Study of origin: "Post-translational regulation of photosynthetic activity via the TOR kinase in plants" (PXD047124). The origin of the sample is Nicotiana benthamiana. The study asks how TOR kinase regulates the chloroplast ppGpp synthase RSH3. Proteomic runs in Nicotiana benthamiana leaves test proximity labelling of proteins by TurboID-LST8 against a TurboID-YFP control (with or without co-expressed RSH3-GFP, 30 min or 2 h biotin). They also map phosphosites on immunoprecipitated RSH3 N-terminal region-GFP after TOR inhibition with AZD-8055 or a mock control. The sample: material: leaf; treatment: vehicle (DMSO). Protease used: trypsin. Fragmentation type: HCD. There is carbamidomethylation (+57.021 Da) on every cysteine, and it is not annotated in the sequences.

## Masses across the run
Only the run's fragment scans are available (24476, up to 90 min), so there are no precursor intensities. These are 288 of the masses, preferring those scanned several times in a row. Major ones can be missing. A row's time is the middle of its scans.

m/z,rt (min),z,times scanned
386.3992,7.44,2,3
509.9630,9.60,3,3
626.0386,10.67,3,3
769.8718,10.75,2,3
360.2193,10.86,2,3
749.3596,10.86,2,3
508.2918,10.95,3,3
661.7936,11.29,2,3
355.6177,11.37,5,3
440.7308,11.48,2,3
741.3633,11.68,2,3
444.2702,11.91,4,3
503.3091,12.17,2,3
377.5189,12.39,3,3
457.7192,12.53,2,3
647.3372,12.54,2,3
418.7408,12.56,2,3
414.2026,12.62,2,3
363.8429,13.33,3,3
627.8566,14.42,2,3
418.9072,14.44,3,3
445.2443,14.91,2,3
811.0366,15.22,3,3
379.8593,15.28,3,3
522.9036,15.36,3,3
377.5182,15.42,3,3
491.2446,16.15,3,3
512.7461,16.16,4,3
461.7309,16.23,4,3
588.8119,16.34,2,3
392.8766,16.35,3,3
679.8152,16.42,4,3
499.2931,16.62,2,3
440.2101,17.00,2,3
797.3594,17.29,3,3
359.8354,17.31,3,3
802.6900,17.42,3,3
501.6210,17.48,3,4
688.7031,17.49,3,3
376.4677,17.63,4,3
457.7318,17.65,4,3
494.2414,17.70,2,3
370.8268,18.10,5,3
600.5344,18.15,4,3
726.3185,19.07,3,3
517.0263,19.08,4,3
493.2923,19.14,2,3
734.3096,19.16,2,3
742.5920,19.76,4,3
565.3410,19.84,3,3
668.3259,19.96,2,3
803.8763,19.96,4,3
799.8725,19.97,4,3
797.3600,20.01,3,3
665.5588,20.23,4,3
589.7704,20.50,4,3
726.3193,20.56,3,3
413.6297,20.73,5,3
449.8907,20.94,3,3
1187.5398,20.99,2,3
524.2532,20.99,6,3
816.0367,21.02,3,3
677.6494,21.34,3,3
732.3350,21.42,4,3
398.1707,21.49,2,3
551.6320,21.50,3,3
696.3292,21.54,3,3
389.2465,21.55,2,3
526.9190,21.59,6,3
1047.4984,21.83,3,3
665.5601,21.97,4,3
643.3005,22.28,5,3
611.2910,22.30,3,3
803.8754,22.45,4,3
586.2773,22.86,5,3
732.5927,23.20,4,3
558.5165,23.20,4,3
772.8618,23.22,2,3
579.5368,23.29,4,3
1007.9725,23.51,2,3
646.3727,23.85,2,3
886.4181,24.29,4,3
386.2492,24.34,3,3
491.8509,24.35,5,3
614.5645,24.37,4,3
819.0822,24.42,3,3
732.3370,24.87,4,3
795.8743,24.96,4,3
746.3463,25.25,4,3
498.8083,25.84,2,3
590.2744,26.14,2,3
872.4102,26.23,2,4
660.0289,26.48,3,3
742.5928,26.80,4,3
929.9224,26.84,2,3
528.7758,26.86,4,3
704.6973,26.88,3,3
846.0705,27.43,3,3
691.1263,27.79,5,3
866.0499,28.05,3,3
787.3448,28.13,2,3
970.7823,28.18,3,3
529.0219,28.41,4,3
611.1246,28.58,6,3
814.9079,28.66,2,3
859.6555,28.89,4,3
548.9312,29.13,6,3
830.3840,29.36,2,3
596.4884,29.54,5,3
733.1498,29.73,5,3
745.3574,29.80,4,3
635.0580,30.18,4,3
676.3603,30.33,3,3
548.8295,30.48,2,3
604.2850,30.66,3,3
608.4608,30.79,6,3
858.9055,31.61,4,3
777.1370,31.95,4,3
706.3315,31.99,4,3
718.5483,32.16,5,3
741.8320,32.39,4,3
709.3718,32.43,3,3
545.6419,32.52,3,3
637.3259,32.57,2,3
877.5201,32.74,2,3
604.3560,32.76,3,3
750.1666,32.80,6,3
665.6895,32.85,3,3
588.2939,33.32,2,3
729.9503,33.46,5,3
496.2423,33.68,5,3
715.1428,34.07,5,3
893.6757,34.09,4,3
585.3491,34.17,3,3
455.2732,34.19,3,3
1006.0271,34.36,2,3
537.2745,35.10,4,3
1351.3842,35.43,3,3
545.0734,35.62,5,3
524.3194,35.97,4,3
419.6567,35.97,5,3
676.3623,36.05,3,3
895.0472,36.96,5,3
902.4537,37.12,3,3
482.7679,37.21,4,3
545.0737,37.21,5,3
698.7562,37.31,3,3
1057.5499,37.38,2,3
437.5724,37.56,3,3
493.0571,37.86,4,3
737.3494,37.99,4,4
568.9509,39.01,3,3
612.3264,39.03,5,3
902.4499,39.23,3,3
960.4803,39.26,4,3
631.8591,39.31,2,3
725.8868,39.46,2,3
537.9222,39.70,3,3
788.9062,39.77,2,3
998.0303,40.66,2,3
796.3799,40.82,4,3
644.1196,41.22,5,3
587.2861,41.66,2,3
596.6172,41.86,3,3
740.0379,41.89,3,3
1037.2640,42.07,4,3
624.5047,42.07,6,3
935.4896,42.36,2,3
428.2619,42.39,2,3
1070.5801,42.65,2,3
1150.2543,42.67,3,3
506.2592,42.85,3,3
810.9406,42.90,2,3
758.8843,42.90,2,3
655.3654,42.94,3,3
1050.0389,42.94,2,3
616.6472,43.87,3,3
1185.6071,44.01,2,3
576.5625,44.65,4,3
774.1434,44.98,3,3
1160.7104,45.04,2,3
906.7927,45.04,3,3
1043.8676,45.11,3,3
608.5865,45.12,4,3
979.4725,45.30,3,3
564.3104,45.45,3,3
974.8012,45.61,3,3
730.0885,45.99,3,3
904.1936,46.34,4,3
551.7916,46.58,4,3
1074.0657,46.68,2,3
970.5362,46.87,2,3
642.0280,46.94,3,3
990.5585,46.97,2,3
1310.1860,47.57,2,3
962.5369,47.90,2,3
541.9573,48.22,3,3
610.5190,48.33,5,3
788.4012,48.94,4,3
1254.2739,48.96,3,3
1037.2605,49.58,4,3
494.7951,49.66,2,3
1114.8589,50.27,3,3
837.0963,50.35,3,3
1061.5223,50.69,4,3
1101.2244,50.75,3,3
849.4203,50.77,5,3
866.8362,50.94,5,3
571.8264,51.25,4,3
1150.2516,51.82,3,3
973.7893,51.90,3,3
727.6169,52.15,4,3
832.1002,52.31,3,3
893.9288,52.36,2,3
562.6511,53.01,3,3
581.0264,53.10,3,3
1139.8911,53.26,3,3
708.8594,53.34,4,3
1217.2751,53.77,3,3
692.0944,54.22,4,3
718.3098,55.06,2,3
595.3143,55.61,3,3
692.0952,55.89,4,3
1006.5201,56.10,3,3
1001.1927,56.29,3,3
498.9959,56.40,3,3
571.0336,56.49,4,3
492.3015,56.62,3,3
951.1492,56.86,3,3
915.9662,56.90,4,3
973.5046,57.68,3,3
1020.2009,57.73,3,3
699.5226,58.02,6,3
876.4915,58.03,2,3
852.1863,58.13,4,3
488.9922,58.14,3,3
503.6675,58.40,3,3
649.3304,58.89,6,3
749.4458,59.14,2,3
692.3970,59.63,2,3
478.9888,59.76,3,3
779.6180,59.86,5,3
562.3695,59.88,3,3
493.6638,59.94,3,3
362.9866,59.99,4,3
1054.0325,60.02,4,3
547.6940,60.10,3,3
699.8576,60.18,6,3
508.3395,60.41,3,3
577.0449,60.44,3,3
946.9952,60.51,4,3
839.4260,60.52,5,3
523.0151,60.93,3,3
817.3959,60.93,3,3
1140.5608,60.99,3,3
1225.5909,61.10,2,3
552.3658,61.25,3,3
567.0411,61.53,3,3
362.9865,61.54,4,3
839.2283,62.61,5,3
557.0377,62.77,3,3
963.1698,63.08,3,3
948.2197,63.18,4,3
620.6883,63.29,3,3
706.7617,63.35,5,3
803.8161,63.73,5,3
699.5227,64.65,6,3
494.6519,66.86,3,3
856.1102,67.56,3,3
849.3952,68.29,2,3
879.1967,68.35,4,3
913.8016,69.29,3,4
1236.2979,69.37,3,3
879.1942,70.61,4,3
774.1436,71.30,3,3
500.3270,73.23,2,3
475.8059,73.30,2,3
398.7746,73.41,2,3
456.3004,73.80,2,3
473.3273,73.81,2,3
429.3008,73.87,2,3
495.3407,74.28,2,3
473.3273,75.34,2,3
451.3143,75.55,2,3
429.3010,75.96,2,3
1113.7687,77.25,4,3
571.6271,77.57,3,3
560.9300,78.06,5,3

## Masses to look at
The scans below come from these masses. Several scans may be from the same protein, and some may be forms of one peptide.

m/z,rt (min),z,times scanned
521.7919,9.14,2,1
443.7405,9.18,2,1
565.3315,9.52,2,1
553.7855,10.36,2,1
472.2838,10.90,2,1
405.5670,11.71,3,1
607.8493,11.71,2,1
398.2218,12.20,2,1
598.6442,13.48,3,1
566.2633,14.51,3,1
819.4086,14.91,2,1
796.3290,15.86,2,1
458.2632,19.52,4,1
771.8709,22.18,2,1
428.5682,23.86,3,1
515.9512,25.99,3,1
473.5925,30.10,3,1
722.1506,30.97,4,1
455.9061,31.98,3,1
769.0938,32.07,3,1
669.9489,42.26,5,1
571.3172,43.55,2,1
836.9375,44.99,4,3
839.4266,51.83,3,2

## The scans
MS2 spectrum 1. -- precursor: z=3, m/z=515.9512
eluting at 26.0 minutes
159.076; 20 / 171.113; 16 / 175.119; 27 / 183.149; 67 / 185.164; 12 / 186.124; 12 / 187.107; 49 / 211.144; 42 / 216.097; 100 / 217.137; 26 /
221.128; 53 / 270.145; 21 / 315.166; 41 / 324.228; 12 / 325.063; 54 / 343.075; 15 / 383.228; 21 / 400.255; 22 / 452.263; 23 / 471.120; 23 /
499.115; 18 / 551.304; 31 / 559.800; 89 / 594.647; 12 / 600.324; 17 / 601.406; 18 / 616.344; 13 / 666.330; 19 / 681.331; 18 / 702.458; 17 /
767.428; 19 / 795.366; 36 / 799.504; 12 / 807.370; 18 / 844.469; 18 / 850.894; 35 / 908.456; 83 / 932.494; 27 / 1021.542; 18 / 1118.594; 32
First choice: TNVIPIIEDARHPA
Conf.: 99%
Source protein: Fibrillarin 2 (fib2, Q1EI36, Nicotiana benthamiana)
Interpreted peaks:
ion	m/z
y2	187.107
y5	551.304
y6	666.330
y7	795.366
y8	908.456
y9	1021.542
y10	1118.594
y10++	559.800
y11++	616.344
b2	216.097
b3	315.166
internal-IP-CO	183.149
internal-IP	211.144
internal-IPI	324.228

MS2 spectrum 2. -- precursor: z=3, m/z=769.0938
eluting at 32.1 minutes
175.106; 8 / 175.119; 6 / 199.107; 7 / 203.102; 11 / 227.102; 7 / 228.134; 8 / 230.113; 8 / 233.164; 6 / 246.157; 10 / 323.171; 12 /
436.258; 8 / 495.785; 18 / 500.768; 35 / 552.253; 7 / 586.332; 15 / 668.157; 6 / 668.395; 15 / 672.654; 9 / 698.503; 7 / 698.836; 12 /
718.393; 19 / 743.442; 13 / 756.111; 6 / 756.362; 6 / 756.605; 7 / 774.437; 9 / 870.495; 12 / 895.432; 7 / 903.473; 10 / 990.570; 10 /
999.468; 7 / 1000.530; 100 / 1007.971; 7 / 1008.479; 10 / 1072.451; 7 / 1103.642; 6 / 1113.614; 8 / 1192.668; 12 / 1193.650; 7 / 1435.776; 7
First choice: TTPVKEITPPQIPEDLNTAIK
Conf.: 90%
Source protein: ATP citrate synthase (LOC104238819, A0A1U7XHS1, Nicotiana sylvestris)
Interpreted peaks:
ion	m/z
y7	774.437
y8	903.473
y9	1000.530
y9++	500.768
y10	1113.614
y13	1435.776
y13++	718.393
b2	203.102
b8	870.495
a2	175.106
internal-TP	199.107
internal-PE	227.102
internal-LN	228.134
internal-PPQ	323.171
internal-PPQI	436.258
internal-PVKEIT	668.395

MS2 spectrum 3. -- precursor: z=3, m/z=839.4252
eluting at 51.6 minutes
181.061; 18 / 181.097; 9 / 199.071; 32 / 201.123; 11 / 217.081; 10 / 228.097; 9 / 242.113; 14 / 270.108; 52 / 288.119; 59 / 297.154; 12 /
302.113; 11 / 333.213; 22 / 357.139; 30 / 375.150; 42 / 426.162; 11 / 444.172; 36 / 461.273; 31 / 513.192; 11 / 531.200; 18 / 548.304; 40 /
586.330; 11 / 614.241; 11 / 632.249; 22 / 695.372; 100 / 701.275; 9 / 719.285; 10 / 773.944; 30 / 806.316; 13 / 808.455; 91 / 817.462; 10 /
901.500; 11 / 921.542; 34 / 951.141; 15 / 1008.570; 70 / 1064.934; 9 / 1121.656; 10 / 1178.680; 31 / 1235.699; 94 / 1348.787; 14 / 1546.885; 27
First choice: not identified

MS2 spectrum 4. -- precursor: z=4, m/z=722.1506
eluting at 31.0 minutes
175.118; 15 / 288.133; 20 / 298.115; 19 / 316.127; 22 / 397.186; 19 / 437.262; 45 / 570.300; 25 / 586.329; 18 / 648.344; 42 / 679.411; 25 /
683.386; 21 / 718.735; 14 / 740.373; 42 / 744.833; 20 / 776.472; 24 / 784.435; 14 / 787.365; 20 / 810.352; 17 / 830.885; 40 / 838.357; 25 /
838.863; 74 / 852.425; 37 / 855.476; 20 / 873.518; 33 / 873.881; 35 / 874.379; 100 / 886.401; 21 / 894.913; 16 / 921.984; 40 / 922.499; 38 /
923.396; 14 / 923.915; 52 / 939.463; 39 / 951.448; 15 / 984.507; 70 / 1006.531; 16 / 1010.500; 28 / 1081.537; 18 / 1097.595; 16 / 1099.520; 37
First choice: ITIYVEHPRPIEPPAEPAPPPPQPLK selected as M+2
Conf.: 60%
Lower-ranked matches: none of these, 40%
Source protein: U4/U6 small nuclear ribonucleoprotein Prp3 (LOC104246186, A0A1U7Y802, Nicotiana sylvestris), if the peptide is right
Interpreted peaks:
ion	m/z
y6	679.411
y7	776.472
y8	873.518
y8++	437.262
b16++	921.984

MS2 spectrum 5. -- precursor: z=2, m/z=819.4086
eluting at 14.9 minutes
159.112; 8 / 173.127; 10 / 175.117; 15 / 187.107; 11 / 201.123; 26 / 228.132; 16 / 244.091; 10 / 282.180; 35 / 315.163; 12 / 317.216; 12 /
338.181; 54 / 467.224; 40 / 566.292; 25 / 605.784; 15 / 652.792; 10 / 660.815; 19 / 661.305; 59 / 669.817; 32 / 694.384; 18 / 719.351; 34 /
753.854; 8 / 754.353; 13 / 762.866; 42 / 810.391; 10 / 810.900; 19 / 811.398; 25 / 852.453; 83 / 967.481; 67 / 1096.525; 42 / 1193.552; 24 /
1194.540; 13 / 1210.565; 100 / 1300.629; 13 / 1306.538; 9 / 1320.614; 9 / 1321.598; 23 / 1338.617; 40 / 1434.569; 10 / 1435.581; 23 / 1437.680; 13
First choice: ISVQNEDGTKVEYR
Conf.: 99%
Source protein: Fibrillarin 2 (fib2, Q1EI36, Nicotiana benthamiana)
Interpreted peaks:
ion	m/z
y1	175.117
y2	338.181
y3	467.224
y4	566.292
y5	694.384
y7	852.453
y8	967.481
y9	1096.525
y10	1210.565
y10++	605.784
y11	1338.617
y11++	669.817
y12	1437.680
y12++	719.351
y13++	762.866
b2	201.123
b12	1300.629
y10-NH3	1193.552
y11-H2O	1320.614
y11-NH3	1321.598
y11-H2O++	660.815
y11-NH3++	661.305
y13-H2O++	753.854
y13-NH3++	754.353
b3-H2O	282.180
a2	173.127
precursor-H2O++	810.391
precursor-NH3++	810.900
internal-SV-CO	159.112
internal-SV	187.107
internal-VQ	228.132
internal-NE	244.091
internal-SVQ	315.163
precursor-NH3++ isotope	811.398

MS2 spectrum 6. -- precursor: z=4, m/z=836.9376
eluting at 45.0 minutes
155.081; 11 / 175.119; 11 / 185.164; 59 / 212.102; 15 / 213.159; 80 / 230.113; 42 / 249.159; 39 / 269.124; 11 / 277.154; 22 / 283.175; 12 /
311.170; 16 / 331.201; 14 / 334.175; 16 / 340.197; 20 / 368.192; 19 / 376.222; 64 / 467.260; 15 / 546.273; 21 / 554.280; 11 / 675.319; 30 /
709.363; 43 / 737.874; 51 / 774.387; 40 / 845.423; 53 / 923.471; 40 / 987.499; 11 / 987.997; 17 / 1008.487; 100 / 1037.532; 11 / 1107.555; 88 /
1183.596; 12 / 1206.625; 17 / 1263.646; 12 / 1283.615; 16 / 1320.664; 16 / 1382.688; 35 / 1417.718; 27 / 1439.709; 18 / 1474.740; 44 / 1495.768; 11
First choice: VLYLGAASGTTVSHVSDLVGPGGVVYAVEFSHR
Conf.: 90%
Source protein: Fibrillarin 2 (fib2, Q1EI36, Nicotiana benthamiana)
Interpreted peaks:
ion	m/z
y1	175.119
y4	546.273
y5	675.319
y6	774.387
y7	845.423
y8	1008.487
y9	1107.555
y9++	554.280
y10	1206.625
y11	1263.646
y12	1320.664
y13	1417.718
y13++	709.363
y14	1474.740
y14++	737.874
b2	213.159
b3	376.222
a2	185.164
internal-GP	155.081
internal-GPG	212.102
internal-AAS	230.113
internal-LY-CO	249.159
internal-GPGG	269.124
internal-LY	277.154
internal-VGPG	311.170
internal-YLG	334.175

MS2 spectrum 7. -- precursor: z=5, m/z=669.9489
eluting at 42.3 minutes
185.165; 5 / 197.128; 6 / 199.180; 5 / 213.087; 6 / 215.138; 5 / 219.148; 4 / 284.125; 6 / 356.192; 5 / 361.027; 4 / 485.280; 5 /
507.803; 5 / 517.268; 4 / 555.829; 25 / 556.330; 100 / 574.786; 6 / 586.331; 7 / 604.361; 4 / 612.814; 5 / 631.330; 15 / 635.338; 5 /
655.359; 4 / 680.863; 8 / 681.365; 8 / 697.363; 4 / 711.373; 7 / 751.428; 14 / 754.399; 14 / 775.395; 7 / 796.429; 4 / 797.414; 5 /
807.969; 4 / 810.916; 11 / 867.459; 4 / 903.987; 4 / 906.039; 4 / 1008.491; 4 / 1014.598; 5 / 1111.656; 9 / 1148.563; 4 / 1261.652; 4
First choice: VLYLGAASGTTVSHVSDLVGPGGVVYAVEFSHR selected as M+1
Conf.: 40%
Lower-ranked matches: none of these, 60%
Source protein: Fibrillarin 2 (fib2, Q1EI36, Nicotiana benthamiana), if the peptide is right
Interpreted peaks:
ion	m/z
y8	1008.491
a2	185.165

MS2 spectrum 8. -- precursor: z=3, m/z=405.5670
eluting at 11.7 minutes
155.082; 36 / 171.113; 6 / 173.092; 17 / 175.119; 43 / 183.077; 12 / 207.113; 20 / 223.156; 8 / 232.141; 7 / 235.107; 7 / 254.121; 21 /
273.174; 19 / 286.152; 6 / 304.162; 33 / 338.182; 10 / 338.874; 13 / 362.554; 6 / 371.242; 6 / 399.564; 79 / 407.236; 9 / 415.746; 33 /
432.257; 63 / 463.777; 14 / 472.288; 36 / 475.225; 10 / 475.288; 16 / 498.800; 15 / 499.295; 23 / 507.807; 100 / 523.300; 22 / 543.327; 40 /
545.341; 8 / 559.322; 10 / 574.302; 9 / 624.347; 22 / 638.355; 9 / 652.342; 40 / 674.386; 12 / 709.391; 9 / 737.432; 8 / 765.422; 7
First choice: EAALREIKER
Conf.: 99%
Source protein: 60S ribosomal protein L24-like (LOC104235770, A0A1U7XLQ7, Nicotiana sylvestris)
Interpreted peaks:
ion	m/z
y1	175.119
y2	304.162
y3	432.257
y4	545.341
y4++	273.174
y5	674.386
y6++	415.746
y7++	472.288
y8++	507.807
y8+++	338.874
y9++	543.327
y9+++	362.554
y2-H2O	286.152
y6-NH3++	407.236
y7-NH3++	463.777
y8-H2O++	498.800
y8-NH3++	499.295
b2-H2O	183.077
b5-H2O	523.300
b6-H2O	652.342
b7-H2O	765.422
a2	173.092
precursor-H2O+++	399.564

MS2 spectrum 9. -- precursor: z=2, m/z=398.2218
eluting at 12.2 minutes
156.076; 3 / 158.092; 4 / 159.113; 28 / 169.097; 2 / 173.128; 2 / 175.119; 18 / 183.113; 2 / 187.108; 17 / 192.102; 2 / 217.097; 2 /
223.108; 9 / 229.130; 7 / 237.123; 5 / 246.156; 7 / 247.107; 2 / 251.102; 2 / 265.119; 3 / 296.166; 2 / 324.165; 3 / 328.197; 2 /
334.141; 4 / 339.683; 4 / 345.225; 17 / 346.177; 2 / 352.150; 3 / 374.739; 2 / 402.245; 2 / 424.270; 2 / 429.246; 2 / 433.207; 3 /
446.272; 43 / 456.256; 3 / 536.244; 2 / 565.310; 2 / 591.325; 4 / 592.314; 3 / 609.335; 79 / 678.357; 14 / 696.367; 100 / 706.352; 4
First choice: VSYTVAR
Conf.: 99%
Source protein: 60S ribosomal protein L3 (LOC104234946, A0A1U7XIX1, Nicotiana sylvestris)
Interpreted peaks:
ion	m/z
y1	175.119
y2	246.156
y3	345.225
y4	446.272
y5	609.335
y6	696.367
b2	187.108
y1-NH3	158.092
y2-NH3	229.130
y3-NH3	328.197
y4-NH3	429.246
y5-H2O	591.325
y5-NH3	592.314
y5-H2O++	296.166
y6-H2O	678.357
y6-H2O++	339.683
b2-H2O	169.097
b4-H2O	433.207
a2	159.113
internal-SY-CO	223.108
internal-YT-CO	237.123
internal-YT-H2O	247.107
internal-SY	251.102
internal-YT	265.119
internal-SYT-H2O	334.141
internal-SYT	352.150

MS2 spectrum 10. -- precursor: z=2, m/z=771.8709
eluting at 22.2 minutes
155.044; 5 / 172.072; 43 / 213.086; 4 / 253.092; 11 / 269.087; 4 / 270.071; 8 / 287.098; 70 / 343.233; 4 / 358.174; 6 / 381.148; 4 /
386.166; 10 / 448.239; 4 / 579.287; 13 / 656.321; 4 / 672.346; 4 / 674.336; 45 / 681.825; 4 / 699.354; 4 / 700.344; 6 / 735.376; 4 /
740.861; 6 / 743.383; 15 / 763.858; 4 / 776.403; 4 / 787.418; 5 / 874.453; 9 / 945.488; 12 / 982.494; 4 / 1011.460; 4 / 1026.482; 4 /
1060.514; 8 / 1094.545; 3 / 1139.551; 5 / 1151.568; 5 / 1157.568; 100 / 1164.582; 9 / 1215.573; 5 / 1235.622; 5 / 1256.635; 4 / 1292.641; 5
First choice: NGDVPDASLPESVDK
Conf.: 99%
Source protein: Nucleolar and coiled-body phosphoprotein 1 (LOC104210131, A0A1U7V4T4, Nicotiana sylvestris)
Interpreted peaks:
ion	m/z
y4	448.239
y6	674.336
y7	787.418
y8	874.453
y9	945.488
y10	1060.514
y11	1157.568
y11++	579.287
y12	1256.635
b2	172.072
b3	287.098
b4	386.166
y6-H2O	656.321
y11-H2O	1139.551
b2-NH3	155.044
b3-H2O	269.087
b3-NH3	270.071
a4	358.174
internal-PD	213.086

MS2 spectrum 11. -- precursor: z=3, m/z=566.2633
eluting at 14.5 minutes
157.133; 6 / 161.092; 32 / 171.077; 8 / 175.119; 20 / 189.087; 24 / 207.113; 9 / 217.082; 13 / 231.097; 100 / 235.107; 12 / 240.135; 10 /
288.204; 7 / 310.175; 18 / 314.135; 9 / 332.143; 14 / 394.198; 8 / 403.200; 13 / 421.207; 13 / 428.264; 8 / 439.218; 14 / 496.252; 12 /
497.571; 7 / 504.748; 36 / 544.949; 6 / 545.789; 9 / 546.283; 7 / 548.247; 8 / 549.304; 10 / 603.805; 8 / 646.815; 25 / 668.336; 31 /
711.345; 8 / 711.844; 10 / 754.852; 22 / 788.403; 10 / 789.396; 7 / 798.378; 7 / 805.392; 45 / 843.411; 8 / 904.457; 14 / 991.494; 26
First choice: TSSESDVSVHSTFASR
Conf.: 99%
Source protein: a variant or close relative of Glutamate decarboxylase (NtGAD2, O81101, Nicotiana tabacum)
Interpreted peaks:
ion	m/z
y1	175.119
y6	668.336
y7	805.392
y7++	403.200
y8	904.457
y9	991.494
y9++	496.252
y10++	545.789
y12++	646.815
y13++	711.345
y14++	754.852
y15++	798.378
b2	189.087
y7-H2O++	394.198
b2-H2O	171.077
a2	161.092
internal-SE	217.082
y13++ isotope	711.844

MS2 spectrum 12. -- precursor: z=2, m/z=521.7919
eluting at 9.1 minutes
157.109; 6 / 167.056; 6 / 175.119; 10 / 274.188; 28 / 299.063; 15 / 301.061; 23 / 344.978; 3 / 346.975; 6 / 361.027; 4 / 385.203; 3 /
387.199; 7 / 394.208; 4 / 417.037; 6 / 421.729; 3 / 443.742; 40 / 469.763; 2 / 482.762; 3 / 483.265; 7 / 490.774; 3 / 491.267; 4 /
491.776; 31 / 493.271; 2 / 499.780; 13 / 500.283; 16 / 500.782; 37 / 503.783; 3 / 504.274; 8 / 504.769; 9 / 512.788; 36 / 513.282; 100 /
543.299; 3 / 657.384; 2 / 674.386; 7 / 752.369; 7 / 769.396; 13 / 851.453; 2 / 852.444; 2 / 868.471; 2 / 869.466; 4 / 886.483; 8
First choice: RTERPEVR
Conf.: 98%
Source protein: 60S ribosomal protein L24-like (LOC104235770, A0A1U7XLQ7, Nicotiana sylvestris)
Interpreted peaks:
ion	m/z
y1	175.119
y2	274.188
y4	500.283
y7	886.483
y7++	443.742
b3	387.199
b4	543.299
b6	769.396
b6++	385.203
b7	868.471
y1-H2O	157.109
b6-NH3	752.369
precursor-H2O++	512.788
precursor-NH3++	513.282

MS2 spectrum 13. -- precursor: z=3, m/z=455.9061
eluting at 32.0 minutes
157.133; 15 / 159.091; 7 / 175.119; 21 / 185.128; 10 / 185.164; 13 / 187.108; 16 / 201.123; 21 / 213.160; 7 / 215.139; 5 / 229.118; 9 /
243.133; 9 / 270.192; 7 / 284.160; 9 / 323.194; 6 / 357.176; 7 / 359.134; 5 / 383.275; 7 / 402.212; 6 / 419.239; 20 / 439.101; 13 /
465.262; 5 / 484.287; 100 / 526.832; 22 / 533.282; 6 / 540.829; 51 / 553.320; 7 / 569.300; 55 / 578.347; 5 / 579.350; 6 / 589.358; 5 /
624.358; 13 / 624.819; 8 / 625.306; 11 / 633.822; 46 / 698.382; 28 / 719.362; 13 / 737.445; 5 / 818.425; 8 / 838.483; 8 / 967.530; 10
First choice: VEYRVWNPFR
Conf.: 99%
Source protein: Fibrillarin 2 (fib2, Q1EI36, Nicotiana benthamiana)
Interpreted peaks:
ion	m/z
y1	175.119
y3	419.239
y4	533.282
y5	719.362
y6	818.425
y8++	569.300
y9++	633.822
b2	229.118
y3-NH3	402.212
y9-H2O++	624.819
y9-NH3++	625.306
a2	201.123
imm W	159.091

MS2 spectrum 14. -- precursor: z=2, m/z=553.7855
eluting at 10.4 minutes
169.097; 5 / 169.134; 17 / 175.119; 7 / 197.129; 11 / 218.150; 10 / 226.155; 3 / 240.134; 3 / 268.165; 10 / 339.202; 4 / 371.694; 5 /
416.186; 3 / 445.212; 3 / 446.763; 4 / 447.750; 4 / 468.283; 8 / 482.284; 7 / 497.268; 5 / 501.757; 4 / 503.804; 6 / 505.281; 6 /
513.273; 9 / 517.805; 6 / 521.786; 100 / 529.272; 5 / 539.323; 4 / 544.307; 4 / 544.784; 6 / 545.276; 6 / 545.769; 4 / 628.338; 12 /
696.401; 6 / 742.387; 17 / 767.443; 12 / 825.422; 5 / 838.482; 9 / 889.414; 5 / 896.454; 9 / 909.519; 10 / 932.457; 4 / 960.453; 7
First choice: SGRDLVNM(ox)AK
Conf.: 99%
Source protein: Fibrillarin 2 (fib2, Q1EI36, Nicotiana benthamiana)
Interpreted peaks:
ion	m/z
y2	218.150
b4	416.186
b5	529.272
b6	628.338
b7	742.387
b7++	371.694
b8	889.414
b8++	445.212
b9	960.453
y9-NH3++	501.757
b8-CH4SO	825.422
b9-CH4SO	896.454
a9	932.457
precursor-CH4SO++	521.786
precursor-H2O++	544.784
precursor-NH3++	545.276

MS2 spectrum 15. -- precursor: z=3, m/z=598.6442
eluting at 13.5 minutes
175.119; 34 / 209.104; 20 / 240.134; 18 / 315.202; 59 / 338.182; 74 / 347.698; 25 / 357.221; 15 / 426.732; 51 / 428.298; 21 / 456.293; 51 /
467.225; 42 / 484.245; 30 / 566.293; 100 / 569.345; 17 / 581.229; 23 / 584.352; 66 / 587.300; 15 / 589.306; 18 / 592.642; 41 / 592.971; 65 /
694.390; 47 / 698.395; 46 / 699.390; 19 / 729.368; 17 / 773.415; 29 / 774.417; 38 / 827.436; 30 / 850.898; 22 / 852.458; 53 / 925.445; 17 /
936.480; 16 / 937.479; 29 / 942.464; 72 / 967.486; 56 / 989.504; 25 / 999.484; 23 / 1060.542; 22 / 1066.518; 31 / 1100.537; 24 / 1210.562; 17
Compared with scan 5, the neutral mass is about 156.11 Da heavier. Shared peaks include that scan's y1, y2, y3, y4, y5, y7, y8 and y10.
First choice: RISVQNEDGTKVEYR
Conf.: 99%
Source protein: Fibrillarin 2 (fib2, Q1EI36, Nicotiana benthamiana)
Interpreted peaks:
ion	m/z
y1	175.119
y2	338.182
y3	467.225
y4	566.293
y5	694.390
y5++	347.698
y7	852.458
y7++	426.732
y8	967.486
y8++	484.245
y10	1210.562
b3	357.221
b4	456.293
b5	584.352
b6	698.395
b7	827.436
b8	942.464
b9	999.484
b10	1100.537
b8-NH3	925.445
a4	428.298
precursor-H2O+++	592.642
precursor-NH3+++	592.971

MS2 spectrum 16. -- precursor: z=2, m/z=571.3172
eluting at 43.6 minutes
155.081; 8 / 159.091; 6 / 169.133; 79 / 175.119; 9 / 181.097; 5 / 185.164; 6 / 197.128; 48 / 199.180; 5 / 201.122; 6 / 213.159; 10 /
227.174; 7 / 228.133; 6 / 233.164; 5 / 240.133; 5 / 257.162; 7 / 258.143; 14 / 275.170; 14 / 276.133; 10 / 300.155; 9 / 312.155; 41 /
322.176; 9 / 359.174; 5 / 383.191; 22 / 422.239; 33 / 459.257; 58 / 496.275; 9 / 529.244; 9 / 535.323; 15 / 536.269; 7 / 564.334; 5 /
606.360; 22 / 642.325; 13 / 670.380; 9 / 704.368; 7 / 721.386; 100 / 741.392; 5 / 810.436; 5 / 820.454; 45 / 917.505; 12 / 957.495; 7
First choice: (pyro)-QIPVDAIFQK
Conf.: 99%
Source protein: a variant or close relative of 60S ribosomal protein L3 (LOC104234946, A0A1U7XIX1, Nicotiana sylvestris)
Interpreted peaks:
ion	m/z
y2	275.170
y3	422.239
y4	535.323
y5	606.360
y6	721.386
y7	820.454
y8	917.505
y8++	459.257
b3	322.176
b5	536.269
y2-H2O	257.162
y2-NH3	258.143
a2	197.128
internal-FQ	276.133
internal-DAI	300.155
internal-PVD	312.155
internal-PVDA	383.191
internal-PVDAI	496.275

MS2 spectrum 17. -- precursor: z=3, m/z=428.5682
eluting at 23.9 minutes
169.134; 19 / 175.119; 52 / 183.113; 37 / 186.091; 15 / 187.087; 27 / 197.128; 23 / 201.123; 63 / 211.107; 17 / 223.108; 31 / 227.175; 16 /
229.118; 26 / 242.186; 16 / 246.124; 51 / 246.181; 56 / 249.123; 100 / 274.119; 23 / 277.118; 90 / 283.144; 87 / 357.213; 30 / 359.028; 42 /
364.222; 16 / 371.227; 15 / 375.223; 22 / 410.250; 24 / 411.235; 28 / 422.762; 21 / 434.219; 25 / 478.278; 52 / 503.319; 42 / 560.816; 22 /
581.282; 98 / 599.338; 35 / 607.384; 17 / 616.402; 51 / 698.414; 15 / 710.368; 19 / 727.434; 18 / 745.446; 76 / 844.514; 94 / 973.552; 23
First choice: YFEVELKEVK
Conf.: 99%
Source protein: Glutamate decarboxylase (NtGAD2, O81101, Nicotiana tabacum)
Interpreted peaks:
ion	m/z
y2	246.181
y3	375.223
y4	503.319
y5	616.402
y6	745.446
y7	844.514
y7++	422.762
y8	973.552
y9++	560.816
y3-H2O	357.213
y6-H2O	727.434
y6-H2O++	364.222
y8-H2O++	478.278
a2	283.144
internal-ELK	371.227

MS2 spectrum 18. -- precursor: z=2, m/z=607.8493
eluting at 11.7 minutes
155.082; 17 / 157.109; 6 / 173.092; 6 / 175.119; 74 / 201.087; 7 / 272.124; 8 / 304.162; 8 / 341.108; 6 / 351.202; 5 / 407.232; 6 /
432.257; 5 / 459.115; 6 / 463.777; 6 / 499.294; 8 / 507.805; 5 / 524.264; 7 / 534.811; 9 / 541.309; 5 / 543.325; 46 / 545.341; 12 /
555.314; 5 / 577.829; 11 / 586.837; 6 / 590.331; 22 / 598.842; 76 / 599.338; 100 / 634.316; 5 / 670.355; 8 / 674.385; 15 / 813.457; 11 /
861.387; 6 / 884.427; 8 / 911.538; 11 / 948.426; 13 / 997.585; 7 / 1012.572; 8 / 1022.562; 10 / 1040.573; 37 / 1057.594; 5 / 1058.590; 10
The same neutral mass as scan 8, at another charge and at about the same time. Shared peaks include that scan's y1, y2, y3, y4, y5, y8++ and y9++.
First choice: EAALREIKER
Conf.: 99%
Source protein: 60S ribosomal protein L24-like (LOC104235770, A0A1U7XLQ7, Nicotiana sylvestris)
Interpreted peaks:
ion	m/z
y1	175.119
y2	304.162
y3	432.257
y4	545.341
y5	674.385
y8++	507.805
y9++	543.325
b2	201.087
b3	272.124
b5	541.309
b6	670.355
b8	911.538
b9	1040.573
y1-H2O	157.109
y6-NH3	813.457
y6-NH3++	407.232
y7-NH3++	463.777
y8-NH3	997.585
y8-NH3++	499.294
y9-NH3++	534.811
b9-H2O	1022.562
a2	173.092
a9	1012.572
precursor-H2O++	598.842
precursor-NH3++	599.338

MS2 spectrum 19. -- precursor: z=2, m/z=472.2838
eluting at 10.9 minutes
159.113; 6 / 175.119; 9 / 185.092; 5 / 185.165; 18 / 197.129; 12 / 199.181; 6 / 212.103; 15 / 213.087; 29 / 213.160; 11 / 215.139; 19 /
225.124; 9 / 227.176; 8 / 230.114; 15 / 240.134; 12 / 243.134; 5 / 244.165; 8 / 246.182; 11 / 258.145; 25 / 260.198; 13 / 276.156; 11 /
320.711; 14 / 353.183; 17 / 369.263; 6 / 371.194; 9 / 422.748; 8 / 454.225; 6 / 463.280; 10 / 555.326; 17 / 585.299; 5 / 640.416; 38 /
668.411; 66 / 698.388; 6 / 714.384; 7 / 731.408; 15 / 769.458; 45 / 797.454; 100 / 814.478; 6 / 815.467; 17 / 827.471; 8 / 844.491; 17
First choice: VLREGLEK
Conf.: 50%
Lower-ranked matches: VLREGIEK, 50%
Source protein: Glutamate decarboxylase (NtGAD2, O81101, Nicotiana tabacum)
Interpreted peaks (top candidate):
ion	m/z
y2	276.156
y6	731.408
y7	844.491
y7++	422.748
b2	213.160
b3	369.263
b5	555.326
b6	668.411
b7	797.454
y2-H2O	258.145
y6-NH3	714.384
y7-NH3	827.471
a2	185.165
a6	640.416
a7	769.458
precursor-H2O++	463.280
internal-LE-CO	215.139
internal-LE-H2O	225.124
internal-LE	243.134

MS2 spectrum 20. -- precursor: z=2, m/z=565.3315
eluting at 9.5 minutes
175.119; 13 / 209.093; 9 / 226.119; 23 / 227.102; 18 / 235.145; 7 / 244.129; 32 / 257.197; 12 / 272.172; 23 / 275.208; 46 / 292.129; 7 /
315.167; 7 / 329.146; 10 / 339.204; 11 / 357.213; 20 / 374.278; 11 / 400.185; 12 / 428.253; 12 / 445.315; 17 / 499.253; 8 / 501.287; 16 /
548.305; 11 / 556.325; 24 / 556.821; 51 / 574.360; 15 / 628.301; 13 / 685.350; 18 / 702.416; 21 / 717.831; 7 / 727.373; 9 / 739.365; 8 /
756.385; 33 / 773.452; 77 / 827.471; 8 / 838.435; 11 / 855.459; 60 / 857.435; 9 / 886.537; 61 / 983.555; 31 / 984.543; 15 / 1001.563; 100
First choice: KDIAQEAVKK
Conf.: 99%
Source protein: 60S ribosomal protein L24-like (LOC104235770, A0A1U7XLQ7, Nicotiana sylvestris)
Interpreted peaks:
ion	m/z
y2	275.208
y3	374.278
y4	445.315
y5	574.360
y6	702.416
y7	773.452
y8	886.537
y9	1001.563
y9++	501.287
b2	244.129
b3	357.213
b4	428.253
b6	685.350
b7	756.385
b8	855.459
b9	983.555
y2-H2O	257.197
y9-NH3	984.543
b2-H2O	226.119
b2-NH3	227.102
b3-H2O	339.204
b7-NH3	739.365
b8-NH3	838.435
precursor-H2O++	556.325
precursor-NH3++	556.821
internal-AQE	329.146
internal-AQEA	400.185

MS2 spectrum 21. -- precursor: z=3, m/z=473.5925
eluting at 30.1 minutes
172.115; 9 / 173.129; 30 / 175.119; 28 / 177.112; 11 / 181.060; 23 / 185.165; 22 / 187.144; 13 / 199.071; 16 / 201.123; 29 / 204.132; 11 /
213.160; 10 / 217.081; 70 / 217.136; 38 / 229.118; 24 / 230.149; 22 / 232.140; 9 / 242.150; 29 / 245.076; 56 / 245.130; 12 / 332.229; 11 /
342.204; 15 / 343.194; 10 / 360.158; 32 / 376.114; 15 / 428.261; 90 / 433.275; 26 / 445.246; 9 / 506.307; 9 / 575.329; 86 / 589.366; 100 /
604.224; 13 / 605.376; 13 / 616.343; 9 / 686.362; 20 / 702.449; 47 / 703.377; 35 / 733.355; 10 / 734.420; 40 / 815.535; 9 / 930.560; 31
First choice: DEMIDIIGVTKGK
Conf.: 99%
Source protein: 60S ribosomal protein L3 (LOC104234946, A0A1U7XIX1, Nicotiana sylvestris)
Interpreted peaks:
ion	m/z
y2	204.132
y3	332.229
y4	433.275
y6	589.366
y7	702.449
y8	815.535
y9	930.560
b2	245.076
b3	376.114
b5	604.224
a2	217.081
internal-IDI	342.204
internal-MID	360.158

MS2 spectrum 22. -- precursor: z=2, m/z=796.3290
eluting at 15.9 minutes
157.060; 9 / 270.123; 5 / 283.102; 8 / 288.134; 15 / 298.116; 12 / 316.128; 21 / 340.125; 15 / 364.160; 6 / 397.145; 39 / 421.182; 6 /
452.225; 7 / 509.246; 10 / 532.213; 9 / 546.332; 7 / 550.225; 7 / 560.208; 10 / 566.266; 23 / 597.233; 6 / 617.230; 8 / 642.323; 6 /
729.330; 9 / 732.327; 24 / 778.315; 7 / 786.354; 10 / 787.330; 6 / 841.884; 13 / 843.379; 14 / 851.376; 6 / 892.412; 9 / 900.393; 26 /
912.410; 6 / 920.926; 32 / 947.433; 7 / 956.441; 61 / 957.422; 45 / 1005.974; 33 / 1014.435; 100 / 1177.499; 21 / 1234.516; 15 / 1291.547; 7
First choice: unknown

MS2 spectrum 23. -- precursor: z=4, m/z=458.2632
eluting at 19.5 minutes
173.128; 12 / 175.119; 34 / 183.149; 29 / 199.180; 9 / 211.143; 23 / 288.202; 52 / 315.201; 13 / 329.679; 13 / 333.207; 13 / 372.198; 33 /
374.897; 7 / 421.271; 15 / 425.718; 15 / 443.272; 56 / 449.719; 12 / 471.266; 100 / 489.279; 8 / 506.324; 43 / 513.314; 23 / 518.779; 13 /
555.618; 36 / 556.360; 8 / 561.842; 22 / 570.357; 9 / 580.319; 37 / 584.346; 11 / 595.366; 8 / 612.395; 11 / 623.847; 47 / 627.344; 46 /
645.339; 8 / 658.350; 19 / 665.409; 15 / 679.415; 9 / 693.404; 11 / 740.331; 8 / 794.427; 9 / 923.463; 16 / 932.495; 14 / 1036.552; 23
First choice: RTNVIPIIEDARHPAK
Conf.: 90%
Source protein: Fibrillarin 2 (fib2, Q1EI36, Nicotiana benthamiana)
Interpreted peaks:
ion	m/z
y3	315.201
y7	794.427
y8	923.463
y9	1036.552
y9++	518.779
y11++	623.847
b3	372.198
b4	471.266
b5	584.346
a4	443.272

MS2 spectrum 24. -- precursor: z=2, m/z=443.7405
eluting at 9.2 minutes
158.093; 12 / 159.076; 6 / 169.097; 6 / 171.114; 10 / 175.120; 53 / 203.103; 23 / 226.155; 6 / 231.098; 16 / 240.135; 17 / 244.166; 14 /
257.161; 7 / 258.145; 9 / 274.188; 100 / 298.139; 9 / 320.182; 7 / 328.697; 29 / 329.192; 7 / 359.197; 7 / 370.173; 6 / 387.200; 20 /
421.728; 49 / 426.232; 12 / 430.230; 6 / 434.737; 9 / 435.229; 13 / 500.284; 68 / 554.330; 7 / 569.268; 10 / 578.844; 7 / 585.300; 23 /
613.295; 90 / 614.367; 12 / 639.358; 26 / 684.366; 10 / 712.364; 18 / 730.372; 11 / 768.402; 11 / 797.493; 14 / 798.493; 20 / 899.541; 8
Relative to scan 12, this peptide measures about 156.10 Da lighter. Recurring here: that scan's y1, y2 and y4. Shifted by that mass: scan 12's b3 to 231.098 (b2 here), b4 to 387.200 (b3 here), b6 to 613.295 (b5 here), b7 to 712.364 (b6 here).
First choice: TERPEVR
Conf.: 95%
Source protein: 60S ribosomal protein L24-like (LOC104235770, A0A1U7XLQ7, Nicotiana sylvestris)
Interpreted peaks:
ion	m/z
y1	175.120
y2	274.188
y4	500.284
y5++	328.697
b2	231.098
b3	387.200
b5	613.295
b6	712.364
y1-NH3	158.093
y2-NH3	257.161
y5-NH3	639.358
y5-NH3++	320.182
y6-NH3	768.402
b3-NH3	370.173
a2	203.103
a5	585.300
a6	684.366
precursor-H2O++	434.737
precursor-NH3++	435.229

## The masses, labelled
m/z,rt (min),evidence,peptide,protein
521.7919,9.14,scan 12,RTERPEVR,60S ribosomal protein L24-like (A0A1U7XLQ7)
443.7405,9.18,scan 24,TERPEVR,60S ribosomal protein L24-like (A0A1U7XLQ7)
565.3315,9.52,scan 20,KDIAQEAVKK,60S ribosomal protein L24-like (A0A1U7XLQ7)
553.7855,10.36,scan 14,SGRDLVNM(ox)AK,fib2
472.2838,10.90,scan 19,VLREGLEK (I or L uncertain),NtGAD2
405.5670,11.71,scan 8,EAALREIKER,60S ribosomal protein L24-like (A0A1U7XLQ7)
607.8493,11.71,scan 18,EAALREIKER,60S ribosomal protein L24-like (A0A1U7XLQ7)
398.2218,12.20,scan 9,VSYTVAR,60S ribosomal protein L3 (A0A1U7XIX1)
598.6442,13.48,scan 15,RISVQNEDGTKVEYR,fib2
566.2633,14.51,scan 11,TSSESDVSVHSTFASR,a variant or close relative of NtGAD2
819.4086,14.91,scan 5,ISVQNEDGTKVEYR,fib2
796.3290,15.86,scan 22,unlabelled,-
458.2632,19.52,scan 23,RTNVIPIIEDARHPAK,fib2
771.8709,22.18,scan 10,NGDVPDASLPESVDK,Nucleolar and coiled-body phosphoprotein 1 (A0A1U7V4T4)
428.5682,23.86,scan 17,YFEVELKEVK,NtGAD2
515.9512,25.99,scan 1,TNVIPIIEDARHPA,fib2
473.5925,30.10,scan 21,DEMIDIIGVTKGK,60S ribosomal protein L3 (A0A1U7XIX1)
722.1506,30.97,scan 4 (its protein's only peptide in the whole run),ITIYVEHPRPIEPPAEPAPPPPQPLK selected as M+2 (uncertain),"U4/U6 small nuclear ribonucleoprotein Prp3 (A0A1U7Y802), if the peptide is right (rests on one peptide)"
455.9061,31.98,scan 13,VEYRVWNPFR,fib2
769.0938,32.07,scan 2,TTPVKEITPPQIPEDLNTAIK,ATP citrate synthase (A0A1U7XHS1)
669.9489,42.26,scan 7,VLYLGAASGTTVSHVSDLVGPGGVVYAVEFSHR selected as M+1 (only a guess),"fib2, if the peptide is right"
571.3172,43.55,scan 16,(pyro)-QIPVDAIFQK,a variant or close relative of 60S ribosomal protein L3 (A0A1U7XIX1)
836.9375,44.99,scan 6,VLYLGAASGTTVSHVSDLVGPGGVVYAVEFSHR,fib2
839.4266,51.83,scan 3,unlabelled,-

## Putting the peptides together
- Scans 1, 5, 6, 13, 14, 15 and 23: 7 peptides of Fibrillarin 2 (fib2, Q1EI36, Nicotiana benthamiana). These scans cover residues 112-132, 154-196 and 198-213 of its 314 residues. Scan 7 may belong here too.
- Scans 8, 12, 18, 20 and 24: 4 peptides of 60S ribosomal protein L24-like (LOC104235770, A0A1U7XLQ7, Nicotiana sylvestris). These scans cover residues 63-72, 97-104 and 109-118 of its 164 residues.
- Scans 9, 16 and 21: 3 peptides of 60S ribosomal protein L3 (LOC104234946, A0A1U7XIX1, Nicotiana sylvestris) or of its close relatives.
- Scans 11, 17 and 19: 3 peptides of Glutamate decarboxylase (NtGAD2, O81101, Nicotiana tabacum) or of its close relatives.